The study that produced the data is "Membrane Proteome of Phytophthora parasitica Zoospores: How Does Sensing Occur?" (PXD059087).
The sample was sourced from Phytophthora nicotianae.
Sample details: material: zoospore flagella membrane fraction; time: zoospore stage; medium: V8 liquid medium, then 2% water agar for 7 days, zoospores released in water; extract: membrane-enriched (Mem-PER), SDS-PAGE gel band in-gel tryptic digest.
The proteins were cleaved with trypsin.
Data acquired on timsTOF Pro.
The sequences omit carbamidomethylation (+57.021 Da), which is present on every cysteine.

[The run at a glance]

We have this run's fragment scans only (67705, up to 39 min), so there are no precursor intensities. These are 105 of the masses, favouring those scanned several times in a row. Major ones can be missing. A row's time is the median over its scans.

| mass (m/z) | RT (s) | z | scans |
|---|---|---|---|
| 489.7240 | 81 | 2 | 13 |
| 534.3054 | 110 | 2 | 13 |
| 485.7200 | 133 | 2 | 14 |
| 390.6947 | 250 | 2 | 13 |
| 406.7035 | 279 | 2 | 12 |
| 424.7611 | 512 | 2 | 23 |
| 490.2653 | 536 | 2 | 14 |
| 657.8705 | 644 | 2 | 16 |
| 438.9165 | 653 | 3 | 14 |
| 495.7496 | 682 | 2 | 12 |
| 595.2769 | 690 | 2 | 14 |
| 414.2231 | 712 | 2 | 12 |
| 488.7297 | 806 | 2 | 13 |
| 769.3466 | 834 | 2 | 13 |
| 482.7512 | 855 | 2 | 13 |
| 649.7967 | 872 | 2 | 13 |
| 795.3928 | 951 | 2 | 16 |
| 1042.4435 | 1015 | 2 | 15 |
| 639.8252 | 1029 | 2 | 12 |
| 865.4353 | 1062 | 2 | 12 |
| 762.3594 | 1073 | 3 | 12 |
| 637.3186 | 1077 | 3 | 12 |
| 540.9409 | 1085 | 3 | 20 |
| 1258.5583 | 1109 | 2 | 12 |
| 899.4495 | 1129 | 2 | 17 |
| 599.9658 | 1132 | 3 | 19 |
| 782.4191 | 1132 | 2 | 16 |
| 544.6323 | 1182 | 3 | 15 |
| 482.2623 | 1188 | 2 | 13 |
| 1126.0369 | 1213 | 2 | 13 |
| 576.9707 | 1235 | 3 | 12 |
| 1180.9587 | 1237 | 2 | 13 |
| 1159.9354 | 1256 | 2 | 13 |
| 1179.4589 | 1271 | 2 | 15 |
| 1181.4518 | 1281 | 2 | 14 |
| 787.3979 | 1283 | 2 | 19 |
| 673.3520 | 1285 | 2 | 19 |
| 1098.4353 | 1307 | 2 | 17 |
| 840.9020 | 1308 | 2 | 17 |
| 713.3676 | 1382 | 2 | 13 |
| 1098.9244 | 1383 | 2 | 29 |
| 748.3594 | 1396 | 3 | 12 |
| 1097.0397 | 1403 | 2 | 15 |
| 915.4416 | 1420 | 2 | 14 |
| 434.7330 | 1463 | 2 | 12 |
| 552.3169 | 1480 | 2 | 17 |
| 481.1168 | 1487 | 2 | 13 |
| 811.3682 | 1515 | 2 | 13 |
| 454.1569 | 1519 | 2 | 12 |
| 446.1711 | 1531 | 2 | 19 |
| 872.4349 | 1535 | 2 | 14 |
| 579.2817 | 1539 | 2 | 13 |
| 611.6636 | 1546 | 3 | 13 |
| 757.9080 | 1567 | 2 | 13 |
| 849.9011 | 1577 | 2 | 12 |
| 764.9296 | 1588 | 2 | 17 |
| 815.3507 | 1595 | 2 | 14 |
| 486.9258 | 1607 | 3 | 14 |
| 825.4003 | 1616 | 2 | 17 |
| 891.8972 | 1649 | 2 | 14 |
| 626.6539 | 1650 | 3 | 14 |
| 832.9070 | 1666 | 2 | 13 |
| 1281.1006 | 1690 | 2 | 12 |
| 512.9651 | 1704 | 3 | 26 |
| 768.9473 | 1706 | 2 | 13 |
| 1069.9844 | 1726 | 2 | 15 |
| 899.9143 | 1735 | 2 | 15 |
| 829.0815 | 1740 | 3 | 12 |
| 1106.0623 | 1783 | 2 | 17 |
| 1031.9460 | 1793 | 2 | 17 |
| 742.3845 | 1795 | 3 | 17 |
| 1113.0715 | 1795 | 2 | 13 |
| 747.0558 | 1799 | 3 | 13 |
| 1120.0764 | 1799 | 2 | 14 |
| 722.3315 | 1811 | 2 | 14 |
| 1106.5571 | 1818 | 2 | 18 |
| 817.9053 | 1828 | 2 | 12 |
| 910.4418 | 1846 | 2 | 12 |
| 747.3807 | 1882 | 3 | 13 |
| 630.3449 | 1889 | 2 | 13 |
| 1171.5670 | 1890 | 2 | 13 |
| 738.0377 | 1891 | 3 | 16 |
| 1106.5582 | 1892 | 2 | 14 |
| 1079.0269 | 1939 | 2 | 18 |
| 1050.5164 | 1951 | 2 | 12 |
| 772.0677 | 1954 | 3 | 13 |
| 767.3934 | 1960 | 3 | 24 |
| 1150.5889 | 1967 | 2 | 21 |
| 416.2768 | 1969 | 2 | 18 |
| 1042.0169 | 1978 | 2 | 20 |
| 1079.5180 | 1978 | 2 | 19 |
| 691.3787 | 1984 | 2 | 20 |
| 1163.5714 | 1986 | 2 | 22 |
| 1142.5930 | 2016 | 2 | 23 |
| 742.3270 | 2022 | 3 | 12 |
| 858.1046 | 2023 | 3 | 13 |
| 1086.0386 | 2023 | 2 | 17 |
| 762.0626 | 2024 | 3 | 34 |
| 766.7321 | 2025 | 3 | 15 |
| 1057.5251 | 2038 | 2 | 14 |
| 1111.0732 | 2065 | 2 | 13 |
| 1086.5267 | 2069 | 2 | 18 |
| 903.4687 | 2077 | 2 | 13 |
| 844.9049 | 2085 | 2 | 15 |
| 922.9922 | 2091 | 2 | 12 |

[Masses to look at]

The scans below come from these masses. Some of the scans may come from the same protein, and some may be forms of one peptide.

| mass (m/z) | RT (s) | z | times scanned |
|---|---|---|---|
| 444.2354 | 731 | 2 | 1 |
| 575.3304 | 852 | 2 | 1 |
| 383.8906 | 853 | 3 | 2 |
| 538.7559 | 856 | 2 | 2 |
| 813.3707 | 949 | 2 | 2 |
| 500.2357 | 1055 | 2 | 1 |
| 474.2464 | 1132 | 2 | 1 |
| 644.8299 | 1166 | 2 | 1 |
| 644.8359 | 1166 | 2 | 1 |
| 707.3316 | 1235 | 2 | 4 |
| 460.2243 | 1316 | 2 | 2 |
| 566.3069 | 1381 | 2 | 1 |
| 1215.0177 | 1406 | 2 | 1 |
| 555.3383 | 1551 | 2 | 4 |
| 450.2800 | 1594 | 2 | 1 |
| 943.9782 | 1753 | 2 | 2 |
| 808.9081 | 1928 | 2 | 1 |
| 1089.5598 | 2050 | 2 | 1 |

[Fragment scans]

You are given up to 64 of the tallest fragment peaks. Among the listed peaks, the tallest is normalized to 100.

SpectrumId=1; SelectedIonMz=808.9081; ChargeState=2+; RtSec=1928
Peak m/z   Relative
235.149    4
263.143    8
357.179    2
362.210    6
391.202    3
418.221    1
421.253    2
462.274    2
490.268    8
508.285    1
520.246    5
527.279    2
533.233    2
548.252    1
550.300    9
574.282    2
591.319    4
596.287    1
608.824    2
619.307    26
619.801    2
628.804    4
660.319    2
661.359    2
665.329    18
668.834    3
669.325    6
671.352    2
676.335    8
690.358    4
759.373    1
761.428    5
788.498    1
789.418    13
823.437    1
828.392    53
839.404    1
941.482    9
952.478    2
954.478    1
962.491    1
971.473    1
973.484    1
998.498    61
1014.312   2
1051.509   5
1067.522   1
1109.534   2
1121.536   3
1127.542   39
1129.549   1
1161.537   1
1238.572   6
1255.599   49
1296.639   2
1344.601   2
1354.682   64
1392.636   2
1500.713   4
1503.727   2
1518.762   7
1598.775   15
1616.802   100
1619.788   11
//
Suggested sequence: VYVQEGIYDEFVR [confident, 99%]
From: Aldehyde dehydrogenase (AM587_10001702, A0A0W8CKN5)
Ions assigned: 263.143: b2, 357.179: int. VQE, 362.210: b3, 391.202: int. YVQ, 421.253: y3, 462.274: a4, 490.268: b4, 520.246: int. YVQE, 550.300: y4, 591.319: a5, 619.307: b5, 665.329: y5, 668.834: y11-H2O 2+, 669.325: y11-NH3 2+, 676.335: b6, 759.373: y12 2+, 761.428: a7, 789.418: b7, 828.392: y6, 941.482: y7, 952.478: b8, 998.498: y8, 1067.522: b9, 1109.534: y9-H2O, 1127.542: y9, 1238.572: y10-NH3, 1255.599: y10, 1354.682: y11, 1500.713: y12-NH3, 1616.802: p

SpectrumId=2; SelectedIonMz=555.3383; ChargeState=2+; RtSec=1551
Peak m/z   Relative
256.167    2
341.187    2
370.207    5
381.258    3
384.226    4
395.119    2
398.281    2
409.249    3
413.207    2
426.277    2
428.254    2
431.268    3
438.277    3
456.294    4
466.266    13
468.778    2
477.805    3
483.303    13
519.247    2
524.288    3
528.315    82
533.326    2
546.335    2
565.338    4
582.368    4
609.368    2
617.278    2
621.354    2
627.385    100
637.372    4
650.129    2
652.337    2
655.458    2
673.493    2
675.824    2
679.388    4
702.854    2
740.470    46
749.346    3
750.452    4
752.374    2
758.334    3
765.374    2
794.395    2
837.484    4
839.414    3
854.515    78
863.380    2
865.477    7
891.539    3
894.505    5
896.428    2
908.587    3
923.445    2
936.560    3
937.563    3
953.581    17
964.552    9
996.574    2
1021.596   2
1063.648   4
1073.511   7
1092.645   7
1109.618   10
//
Suggested sequence: GVVNIVPGVGAK [confident, 99%]
From: a variant or close relative of Aldehyde dehydrogenase (AM587_10001702, A0A0W8CKN5)
Ions assigned: 256.167: b3, 370.207: b4, 431.268: y5, 466.266: b5-NH3, 468.778: y10-NH3 2+, 528.315: y6, 546.335: p-H2O 2+, 565.338: b6-NH3, 582.368: b6, 627.385: y7, 740.470: y8, 837.484: y9-NH3, 854.515: y9, 936.560: y10-NH3, 937.563: y10-NH3 isotope, 953.581: y10

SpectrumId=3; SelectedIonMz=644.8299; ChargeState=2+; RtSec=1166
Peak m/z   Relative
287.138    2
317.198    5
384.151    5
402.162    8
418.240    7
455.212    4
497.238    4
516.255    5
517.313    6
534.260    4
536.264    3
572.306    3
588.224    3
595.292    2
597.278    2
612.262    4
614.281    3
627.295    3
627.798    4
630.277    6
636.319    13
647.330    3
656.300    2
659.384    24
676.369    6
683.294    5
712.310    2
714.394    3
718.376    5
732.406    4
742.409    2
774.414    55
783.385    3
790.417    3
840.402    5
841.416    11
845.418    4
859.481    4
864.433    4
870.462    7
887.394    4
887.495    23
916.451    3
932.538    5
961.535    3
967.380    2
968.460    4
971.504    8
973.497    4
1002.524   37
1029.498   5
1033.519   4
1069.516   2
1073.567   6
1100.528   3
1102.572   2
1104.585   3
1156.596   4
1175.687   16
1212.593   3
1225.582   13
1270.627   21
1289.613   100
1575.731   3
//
Suggested sequence: GGTADIDAAVTAAR [confident, 99%]
From: Aldehyde dehydrogenase (AM587_10001702, A0A0W8CKN5)
Ions assigned: 287.138: b4, 317.198: y3, 384.151: b5-H2O, 402.162: b5, 418.240: y4, 497.238: b6-H2O, 517.313: y5, 612.262: b7-H2O, 630.277: b7, 636.319: p-NH3 2+, 659.384: y7, 683.294: b8-H2O, 774.414: y8, 870.462: y9-NH3, 887.495: y9, 1002.524: y10, 1073.567: y11, 1156.596: y12-H2O

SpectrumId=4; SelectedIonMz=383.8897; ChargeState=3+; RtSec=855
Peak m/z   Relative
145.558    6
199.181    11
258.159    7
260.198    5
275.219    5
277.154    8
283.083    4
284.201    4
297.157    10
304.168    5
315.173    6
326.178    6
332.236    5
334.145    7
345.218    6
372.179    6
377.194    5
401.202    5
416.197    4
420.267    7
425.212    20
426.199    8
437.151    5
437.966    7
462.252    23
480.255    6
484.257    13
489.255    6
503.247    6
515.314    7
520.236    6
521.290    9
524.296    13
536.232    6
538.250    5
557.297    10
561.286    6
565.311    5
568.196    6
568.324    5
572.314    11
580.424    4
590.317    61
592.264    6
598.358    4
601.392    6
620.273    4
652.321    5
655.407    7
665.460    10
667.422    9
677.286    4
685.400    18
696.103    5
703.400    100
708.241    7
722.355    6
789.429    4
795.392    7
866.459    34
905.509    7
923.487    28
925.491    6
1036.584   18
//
Suggested sequence: ILGYIEEGKK [probable, 95%]
From: Aldehyde dehydrogenase (AM587_10001702, A0A0W8CKN5)
Ions assigned: 199.181: a2, 277.154: int. YI, 284.201: b3, 372.179: int. IEE, 462.252: y8 2+, 572.314: y5-H2O, 590.317: y5, 685.400: y6-H2O, 703.400: y6, 866.459: y7, 923.487: y8, 1036.584: y9

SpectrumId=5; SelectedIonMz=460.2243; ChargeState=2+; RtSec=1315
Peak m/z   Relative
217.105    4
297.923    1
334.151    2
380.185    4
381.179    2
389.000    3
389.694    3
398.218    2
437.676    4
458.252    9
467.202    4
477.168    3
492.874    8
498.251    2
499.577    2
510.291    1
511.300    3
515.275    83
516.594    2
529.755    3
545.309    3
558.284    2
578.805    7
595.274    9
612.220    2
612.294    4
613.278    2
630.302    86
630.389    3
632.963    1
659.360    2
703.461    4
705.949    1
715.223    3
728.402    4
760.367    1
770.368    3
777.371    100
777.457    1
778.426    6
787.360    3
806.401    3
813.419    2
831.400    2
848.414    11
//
Suggested sequence: AAFDGPWR [confident, 99%]
From: Aldehyde dehydrogenase (AM587_10001702, A0A0W8CKN5)
Ions assigned: 380.185: y6-H2O 2+, 458.252: y3, 498.251: y4-NH3, 515.275: y4, 612.294: y5-H2O, 613.278: y5-NH3, 630.302: y5, 777.371: y6, 848.414: y7

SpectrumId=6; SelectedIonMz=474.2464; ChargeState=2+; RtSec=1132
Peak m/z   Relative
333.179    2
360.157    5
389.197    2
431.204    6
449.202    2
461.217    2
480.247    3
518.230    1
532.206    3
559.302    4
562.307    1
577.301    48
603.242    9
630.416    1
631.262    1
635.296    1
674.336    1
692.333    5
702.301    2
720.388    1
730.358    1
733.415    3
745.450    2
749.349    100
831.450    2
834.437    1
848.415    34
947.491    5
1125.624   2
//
Suggested sequence: VVGDPFDAK [confident, 99%]
From: Aldehyde dehydrogenase (AM587_10001702, A0A0W8CKN5)
Ions assigned: 333.179: y3, 360.157: int. DPF, 480.247: y4, 577.301: y5, 692.333: y6, 749.349: y7, 848.415: y8, 947.491: p

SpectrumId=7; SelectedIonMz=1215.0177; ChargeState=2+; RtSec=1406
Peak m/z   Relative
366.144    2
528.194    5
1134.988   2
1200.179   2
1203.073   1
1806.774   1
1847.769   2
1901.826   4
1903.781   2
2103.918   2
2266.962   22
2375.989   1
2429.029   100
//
Suggested sequence: unassigned

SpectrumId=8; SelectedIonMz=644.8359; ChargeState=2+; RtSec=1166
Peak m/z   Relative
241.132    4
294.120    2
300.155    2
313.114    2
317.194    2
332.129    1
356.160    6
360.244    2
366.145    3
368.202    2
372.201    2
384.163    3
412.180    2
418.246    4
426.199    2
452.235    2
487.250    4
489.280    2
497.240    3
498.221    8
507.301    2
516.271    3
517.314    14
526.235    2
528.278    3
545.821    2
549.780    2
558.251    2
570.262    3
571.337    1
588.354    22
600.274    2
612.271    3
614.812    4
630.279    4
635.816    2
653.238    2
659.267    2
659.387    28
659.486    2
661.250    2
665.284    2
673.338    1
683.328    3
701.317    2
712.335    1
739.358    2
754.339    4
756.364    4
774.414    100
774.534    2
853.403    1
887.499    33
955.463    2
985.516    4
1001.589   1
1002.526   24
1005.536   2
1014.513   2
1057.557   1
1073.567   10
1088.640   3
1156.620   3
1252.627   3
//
Same precursor as scan 3 and at about the same time. Recurring here: scan 3's y3, y4, y5, y7, y8, y9, y10 and y11.
Suggested sequence: GGTADIDAAVTAAR [confident, 99%]
From: Aldehyde dehydrogenase (AM587_10001702, A0A0W8CKN5)
Ions assigned: 300.155: int. ADI, 317.194: y3, 418.246: y4, 497.240: b6-H2O, 517.314: y5, 528.278: y11-H2O 2+, 588.354: y6, 612.271: b7-H2O, 630.279: b7, 635.816: p-H2O 2+, 659.387: y7, 701.317: b8, 754.339: b9-H2O, 774.414: y8, 853.403: b10-H2O, 887.499: y9, 985.516: y10-NH3, 1002.526: y10, 1073.567: y11, 1156.620: y12-H2O

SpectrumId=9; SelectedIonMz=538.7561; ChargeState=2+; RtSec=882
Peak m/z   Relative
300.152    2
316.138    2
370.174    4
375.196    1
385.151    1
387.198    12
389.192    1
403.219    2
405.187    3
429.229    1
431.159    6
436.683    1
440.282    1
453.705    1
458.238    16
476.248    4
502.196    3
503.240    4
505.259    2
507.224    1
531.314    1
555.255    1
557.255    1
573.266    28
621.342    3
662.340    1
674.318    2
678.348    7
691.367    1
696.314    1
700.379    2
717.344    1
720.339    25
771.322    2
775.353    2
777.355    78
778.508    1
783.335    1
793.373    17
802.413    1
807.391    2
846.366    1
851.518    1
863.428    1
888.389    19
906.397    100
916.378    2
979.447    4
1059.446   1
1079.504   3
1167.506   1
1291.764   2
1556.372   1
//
Suggested sequence: AVEGFDAPDR [confident, 99%]
From: Serine protease (L917_14267, W2KM94)
Ions assigned: 300.152: b3, 370.174: y3-NH3, 387.198: y3, 453.705: y8 2+, 458.238: y4, 503.240: y9 2+, 555.255: y5-H2O, 573.266: y5, 720.339: y6, 777.355: y7, 888.389: y8-H2O, 906.397: y8

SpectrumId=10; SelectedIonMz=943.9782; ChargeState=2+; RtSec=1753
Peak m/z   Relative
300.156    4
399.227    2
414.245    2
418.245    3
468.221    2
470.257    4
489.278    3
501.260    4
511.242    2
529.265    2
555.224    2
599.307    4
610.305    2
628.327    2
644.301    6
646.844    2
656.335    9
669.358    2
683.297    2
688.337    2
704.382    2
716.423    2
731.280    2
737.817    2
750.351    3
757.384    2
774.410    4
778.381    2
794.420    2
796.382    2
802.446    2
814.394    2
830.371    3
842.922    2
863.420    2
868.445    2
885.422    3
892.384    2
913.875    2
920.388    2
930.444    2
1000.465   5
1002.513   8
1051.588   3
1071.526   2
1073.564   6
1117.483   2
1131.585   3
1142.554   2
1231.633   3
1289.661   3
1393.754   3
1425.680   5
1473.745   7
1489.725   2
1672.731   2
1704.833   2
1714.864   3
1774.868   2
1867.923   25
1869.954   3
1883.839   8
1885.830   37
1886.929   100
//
Relative to scan 8, the neutral mass is about 598.28 Da heavier. Shared peaks include that scan's y4, y8, y10 and y11.
Suggested sequence: IADVAEGGTADIDAAVTAAR [confident, 99%]
From: Aldehyde dehydrogenase (AM587_10001702, A0A0W8CKN5)
Ions assigned: 300.156: b3, 399.227: b4, 418.245: y4, 470.257: b5, 599.307: b6, 656.335: b7, 757.384: y8-NH3, 774.410: y8, 796.382: b9-H2O, 814.394: b9, 842.922: y18-H2O 2+, 885.422: b10, 1000.465: b11, 1002.513: y10, 1073.564: y11, 1231.633: y13

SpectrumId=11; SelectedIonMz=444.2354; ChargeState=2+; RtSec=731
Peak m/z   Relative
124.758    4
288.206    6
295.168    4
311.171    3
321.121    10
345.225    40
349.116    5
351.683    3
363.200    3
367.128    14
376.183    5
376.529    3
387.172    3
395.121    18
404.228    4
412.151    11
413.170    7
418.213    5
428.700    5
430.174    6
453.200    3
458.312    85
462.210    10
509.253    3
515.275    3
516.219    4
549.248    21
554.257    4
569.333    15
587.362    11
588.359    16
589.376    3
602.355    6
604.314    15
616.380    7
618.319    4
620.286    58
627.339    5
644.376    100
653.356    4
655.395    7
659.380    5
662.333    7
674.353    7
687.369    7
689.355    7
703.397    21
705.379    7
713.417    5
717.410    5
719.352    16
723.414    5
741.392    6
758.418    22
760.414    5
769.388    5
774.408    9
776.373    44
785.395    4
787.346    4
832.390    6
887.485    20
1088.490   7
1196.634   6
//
Suggested sequence: ENGELGLR [confident, 99%]
From: Aldehyde dehydrogenase (AM587_10001702, A0A0W8CKN5)
Ions assigned: 288.206: y2, 345.225: y3, 412.151: b4-H2O, 458.312: y4, 569.333: y5-H2O, 587.362: y5, 627.339: y6-NH3, 644.376: y6, 741.392: y7-NH3, 758.418: y7

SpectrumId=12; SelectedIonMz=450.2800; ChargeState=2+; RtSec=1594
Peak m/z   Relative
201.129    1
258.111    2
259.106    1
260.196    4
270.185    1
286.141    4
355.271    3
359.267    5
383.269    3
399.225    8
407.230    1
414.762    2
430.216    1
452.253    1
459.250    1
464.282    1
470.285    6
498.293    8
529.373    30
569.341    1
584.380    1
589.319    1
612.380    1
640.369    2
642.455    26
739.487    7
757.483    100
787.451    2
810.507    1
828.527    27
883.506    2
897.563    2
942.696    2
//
Suggested sequence: AADLGLVIK [probable, 95%]
From: Aldehyde dehydrogenase (AM587_10001702, A0A0W8CKN5)
Ions assigned: 258.111: b3, 260.196: y2, 286.141: int. DLG, 359.267: y3, 383.269: int. LGLV, 399.225: int. DLGL, 414.762: y8 2+, 529.373: y5, 640.369: b7, 642.455: y6, 757.483: y7, 810.507: y8-H2O, 828.527: y8

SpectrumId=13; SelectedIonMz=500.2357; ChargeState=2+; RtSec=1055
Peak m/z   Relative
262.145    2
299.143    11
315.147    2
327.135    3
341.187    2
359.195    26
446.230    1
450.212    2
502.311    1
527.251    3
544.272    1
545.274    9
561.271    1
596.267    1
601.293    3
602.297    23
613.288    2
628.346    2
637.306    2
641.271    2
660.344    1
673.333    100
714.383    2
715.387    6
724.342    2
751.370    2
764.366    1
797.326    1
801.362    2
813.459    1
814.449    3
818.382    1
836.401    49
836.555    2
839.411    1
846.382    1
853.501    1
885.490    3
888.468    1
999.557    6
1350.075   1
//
Suggested sequence: YYAGWPDK [confident, 99%]
From: Aldehyde dehydrogenase (AM587_10001702, A0A0W8CKN5)
Ions assigned: 262.145: y2, 299.143: a2, 315.147: int. AGW, 327.135: b2, 341.187: y3-H2O, 359.195: y3, 545.274: y4, 602.297: y5, 641.271: b5, 673.333: y6, 818.382: y7-H2O, 836.401: y7

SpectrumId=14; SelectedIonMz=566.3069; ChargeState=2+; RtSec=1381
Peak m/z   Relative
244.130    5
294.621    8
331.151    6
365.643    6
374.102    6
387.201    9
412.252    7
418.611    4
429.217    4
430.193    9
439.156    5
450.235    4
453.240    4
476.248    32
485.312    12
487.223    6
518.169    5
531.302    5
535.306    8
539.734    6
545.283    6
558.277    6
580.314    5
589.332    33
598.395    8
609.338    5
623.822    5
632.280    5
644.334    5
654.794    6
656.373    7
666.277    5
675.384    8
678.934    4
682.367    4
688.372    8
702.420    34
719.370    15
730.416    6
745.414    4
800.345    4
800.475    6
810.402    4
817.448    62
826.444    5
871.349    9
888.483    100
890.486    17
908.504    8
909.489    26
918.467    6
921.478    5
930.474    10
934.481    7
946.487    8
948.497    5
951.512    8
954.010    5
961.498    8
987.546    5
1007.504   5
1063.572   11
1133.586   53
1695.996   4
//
Suggested sequence: GSVADLIGANSK [confident, 99%]
From: cysteine desulfurase (AM587_10015667, W2GBN6)
Ions assigned: 244.130: b3, 430.193: b5, 476.248: y5, 589.332: y6, 656.373: b7, 702.420: y7, 817.448: y8, 888.483: y9, 987.546: y10

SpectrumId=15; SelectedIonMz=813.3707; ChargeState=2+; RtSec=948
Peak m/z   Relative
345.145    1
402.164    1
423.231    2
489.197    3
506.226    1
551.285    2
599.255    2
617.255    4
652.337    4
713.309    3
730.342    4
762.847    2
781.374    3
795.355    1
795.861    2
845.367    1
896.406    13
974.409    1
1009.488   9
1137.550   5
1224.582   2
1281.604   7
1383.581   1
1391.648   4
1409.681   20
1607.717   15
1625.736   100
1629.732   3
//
Suggested sequence: TDQGSQIDETQFEK [confident, 99%]
From: Aldehyde dehydrogenase (AM587_10001702, A0A0W8CKN5)
Ions assigned: 345.145: b3, 402.164: b4, 423.231: y3, 489.197: b5, 506.226: int. ETQF, 551.285: y4, 617.255: b6, 652.337: y5, 713.309: b7-NH3, 730.342: b7, 762.847: y13 2+, 781.374: y6, 845.367: b8, 896.406: y7, 974.409: b9, 1009.488: y8, 1137.550: y9, 1224.582: y10, 1281.604: y11, 1391.648: y12-H2O, 1409.681: y12, 1625.736: p

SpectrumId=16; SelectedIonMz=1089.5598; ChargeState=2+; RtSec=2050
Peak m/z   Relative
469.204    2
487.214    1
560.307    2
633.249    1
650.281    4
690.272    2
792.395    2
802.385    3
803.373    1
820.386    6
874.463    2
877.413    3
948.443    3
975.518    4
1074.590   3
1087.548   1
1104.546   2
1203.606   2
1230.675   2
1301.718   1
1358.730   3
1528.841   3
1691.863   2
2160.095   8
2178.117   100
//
Suggested sequence: ANDSVYGLGAGVVTSNLDNAIK [possible, 45%]; or ANDSVYGLGAGVVTSNIDNAIK [possible, 45%]
I/L variants: identical fragment masses.
From: Aldehyde dehydrogenase (AM587_10001702, A0A0W8CKN5)
Ions assigned (best match): 469.204: b5-H2O, 487.214: b5, 560.307: y5, 633.249: b6-NH3, 650.281: b6, 690.272: b7-NH3, 792.395: a8, 802.385: b8-H2O, 803.373: b8-NH3, 820.386: b8, 874.463: y8, 877.413: b9, 948.443: b10, 975.518: y9, 1074.590: y10, 1104.546: b12, 1203.606: b13, 1230.675: y12, 1301.718: y13, 1358.730: y14, 1528.841: y16, 2178.117: p

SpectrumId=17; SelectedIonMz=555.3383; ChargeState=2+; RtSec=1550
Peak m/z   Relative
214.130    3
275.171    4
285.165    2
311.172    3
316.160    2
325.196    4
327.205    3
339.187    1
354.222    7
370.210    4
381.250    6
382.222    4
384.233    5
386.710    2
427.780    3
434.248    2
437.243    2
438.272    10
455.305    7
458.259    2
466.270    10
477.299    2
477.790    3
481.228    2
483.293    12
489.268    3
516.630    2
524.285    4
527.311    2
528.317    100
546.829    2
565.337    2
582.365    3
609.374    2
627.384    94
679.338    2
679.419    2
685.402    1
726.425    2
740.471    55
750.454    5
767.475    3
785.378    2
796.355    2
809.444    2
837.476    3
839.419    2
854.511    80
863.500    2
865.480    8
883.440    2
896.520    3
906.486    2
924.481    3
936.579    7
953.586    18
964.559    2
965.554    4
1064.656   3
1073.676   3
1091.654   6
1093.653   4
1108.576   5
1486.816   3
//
Same precursor as scan 2 and at about the same time. Shared peaks include that scan's b4, b6, y6, y7, y8, y9 and y10.
Suggested sequence: GVVNIVPGVGAK [confident, 99%]
From: a variant or close relative of Aldehyde dehydrogenase (AM587_10001702, A0A0W8CKN5)
Ions assigned: 275.171: y3, 311.172: int. PGVG, 327.205: int. VNI, 370.210: b4, 466.270: b5-NH3, 477.299: y10 2+, 483.293: b5, 528.317: y6, 546.829: p-NH3 2+, 565.337: b6-NH3, 582.365: b6, 627.384: y7, 679.419: b7, 740.471: y8, 837.476: y9-NH3, 854.511: y9, 953.586: y10

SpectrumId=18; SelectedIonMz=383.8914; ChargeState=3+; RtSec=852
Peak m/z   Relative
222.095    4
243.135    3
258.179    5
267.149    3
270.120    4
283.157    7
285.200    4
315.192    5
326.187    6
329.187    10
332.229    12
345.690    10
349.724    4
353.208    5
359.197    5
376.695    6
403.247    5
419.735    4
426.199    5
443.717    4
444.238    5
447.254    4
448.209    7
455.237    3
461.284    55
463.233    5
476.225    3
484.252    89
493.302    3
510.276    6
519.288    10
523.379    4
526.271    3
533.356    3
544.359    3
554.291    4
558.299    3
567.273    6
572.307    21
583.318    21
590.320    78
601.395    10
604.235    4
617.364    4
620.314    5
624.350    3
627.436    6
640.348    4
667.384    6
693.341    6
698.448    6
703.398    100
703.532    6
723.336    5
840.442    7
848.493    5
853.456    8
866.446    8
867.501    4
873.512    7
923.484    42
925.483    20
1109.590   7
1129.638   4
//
Same precursor as scan 4 and at about the same time. Shared peaks include scan 4's y5, y6, y7 and y8.
Suggested sequence: ILGYIEEGKK [confident, 98%]
From: Aldehyde dehydrogenase (AM587_10001702, A0A0W8CKN5)
Ions assigned: 258.179: y2-NH3, 332.229: y3, 444.238: y4-NH3, 447.254: b4, 510.276: y9-NH3 2+, 572.307: y5-H2O, 590.320: y5, 703.398: y6, 866.446: y7, 923.484: y8

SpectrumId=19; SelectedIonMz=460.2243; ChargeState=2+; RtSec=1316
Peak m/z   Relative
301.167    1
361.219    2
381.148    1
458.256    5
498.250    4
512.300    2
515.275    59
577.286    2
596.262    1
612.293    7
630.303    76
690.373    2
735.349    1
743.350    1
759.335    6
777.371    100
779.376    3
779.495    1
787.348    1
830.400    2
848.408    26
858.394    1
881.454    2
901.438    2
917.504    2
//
The same precursor as scan 5 and at about the same time. Recurring here: that scan's y3, y4, y5, y6 and y7.
Suggested sequence: AAFDGPWR [confident, 99%]
From: Aldehyde dehydrogenase (AM587_10001702, A0A0W8CKN5)
Ions assigned: 458.256: y3, 498.250: y4-NH3, 515.275: y4, 612.293: y5-H2O, 630.303: y5, 777.371: y6, 830.400: y7-H2O, 848.408: y7

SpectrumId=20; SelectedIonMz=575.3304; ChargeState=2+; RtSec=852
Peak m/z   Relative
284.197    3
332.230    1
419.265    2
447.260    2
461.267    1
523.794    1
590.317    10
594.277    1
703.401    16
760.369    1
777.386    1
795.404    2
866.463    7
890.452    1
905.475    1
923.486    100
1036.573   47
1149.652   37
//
Same neutral mass as scan 4, in a different charge state and at about the same time. Shared peaks include scan 4's b3, y5, y6, y7, y8 and y9.
Suggested sequence: ILGYIEEGKK [confident, 99%]
From: Aldehyde dehydrogenase (AM587_10001702, A0A0W8CKN5)
Ions assigned: 284.197: b3, 332.230: y3, 419.265: a4, 447.260: b4, 461.267: y4, 590.317: y5, 703.401: y6, 866.463: y7, 905.475: y8-H2O, 923.486: y8, 1036.573: y9, 1149.652: p

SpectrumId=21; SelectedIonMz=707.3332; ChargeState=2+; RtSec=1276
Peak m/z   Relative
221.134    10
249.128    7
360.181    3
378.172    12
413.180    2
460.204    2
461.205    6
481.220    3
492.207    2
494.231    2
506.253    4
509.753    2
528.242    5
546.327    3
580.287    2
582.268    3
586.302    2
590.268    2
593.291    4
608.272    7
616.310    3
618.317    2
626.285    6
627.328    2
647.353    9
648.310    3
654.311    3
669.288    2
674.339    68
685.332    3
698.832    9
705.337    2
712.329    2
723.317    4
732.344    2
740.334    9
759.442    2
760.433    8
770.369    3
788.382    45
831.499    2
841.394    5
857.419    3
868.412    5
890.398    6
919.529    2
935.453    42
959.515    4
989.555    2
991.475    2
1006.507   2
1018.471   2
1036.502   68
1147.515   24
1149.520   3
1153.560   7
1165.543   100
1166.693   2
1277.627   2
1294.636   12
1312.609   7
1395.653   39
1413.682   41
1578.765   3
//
Suggested sequence: TFETFNPATEEK [confident, 99%]
From: Aldehyde dehydrogenase (AM587_10001702, A0A0W8CKN5)
Ions assigned: 221.134: a2, 249.128: b2, 378.172: b3, 461.205: b4-H2O, 506.253: y4, 509.753: y9-H2O 2+, 608.272: b5-H2O, 626.285: b5, 674.339: y6, 740.334: b6, 770.369: y7-H2O, 788.382: y7, 890.398: b8-H2O, 935.453: y8, 1036.502: y9, 1165.543: y10, 1312.609: y11

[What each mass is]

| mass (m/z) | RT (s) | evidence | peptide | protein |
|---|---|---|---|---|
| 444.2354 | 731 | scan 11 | ENGELGLR | Aldehyde dehydrogenase (A0A0W8CKN5) |
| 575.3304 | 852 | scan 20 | ILGYIEEGKK | Aldehyde dehydrogenase (A0A0W8CKN5) |
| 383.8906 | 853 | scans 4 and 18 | ILGYIEEGKK | Aldehyde dehydrogenase (A0A0W8CKN5) |
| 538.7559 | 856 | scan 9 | AVEGFDAPDR | Serine protease (W2KM94) |
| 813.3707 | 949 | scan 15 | TDQGSQIDETQFEK | Aldehyde dehydrogenase (A0A0W8CKN5) |
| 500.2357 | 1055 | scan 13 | YYAGWPDK | Aldehyde dehydrogenase (A0A0W8CKN5) |
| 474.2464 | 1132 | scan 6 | VVGDPFDAK | Aldehyde dehydrogenase (A0A0W8CKN5) |
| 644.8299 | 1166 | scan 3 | GGTADIDAAVTAAR | Aldehyde dehydrogenase (A0A0W8CKN5) |
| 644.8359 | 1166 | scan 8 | GGTADIDAAVTAAR | Aldehyde dehydrogenase (A0A0W8CKN5) |
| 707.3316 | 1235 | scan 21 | TFETFNPATEEK | Aldehyde dehydrogenase (A0A0W8CKN5) |
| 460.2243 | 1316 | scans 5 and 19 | AAFDGPWR | Aldehyde dehydrogenase (A0A0W8CKN5) |
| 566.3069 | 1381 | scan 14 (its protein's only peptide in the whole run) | GSVADLIGANSK | cysteine desulfurase (W2GBN6) (rests on one peptide) |
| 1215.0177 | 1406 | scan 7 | unknown | - |
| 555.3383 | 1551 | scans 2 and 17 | GVVNIVPGVGAK | a variant or close relative of Aldehyde dehydrogenase (A0A0W8CKN5) |
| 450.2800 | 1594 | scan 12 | AADLGLVIK | Aldehyde dehydrogenase (A0A0W8CKN5) |
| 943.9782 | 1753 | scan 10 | IADVAEGGTADIDAAVTAAR | Aldehyde dehydrogenase (A0A0W8CKN5) |
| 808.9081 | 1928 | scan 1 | VYVQEGIYDEFVR | Aldehyde dehydrogenase (A0A0W8CKN5) |
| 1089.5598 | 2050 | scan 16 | ANDSVYGLGAGVVTSNLDNAIK (I or L uncertain) | Aldehyde dehydrogenase (A0A0W8CKN5) |

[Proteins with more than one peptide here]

- Scans 1, 2, 3, 4, 5, 6, 8, 10, 11, 12, 13, 15, 16, 17, 18, 19, 20 and 21: 13 peptides of Aldehyde dehydrogenase (AM587_10001702, A0A0W8CKN5) or of its close relatives.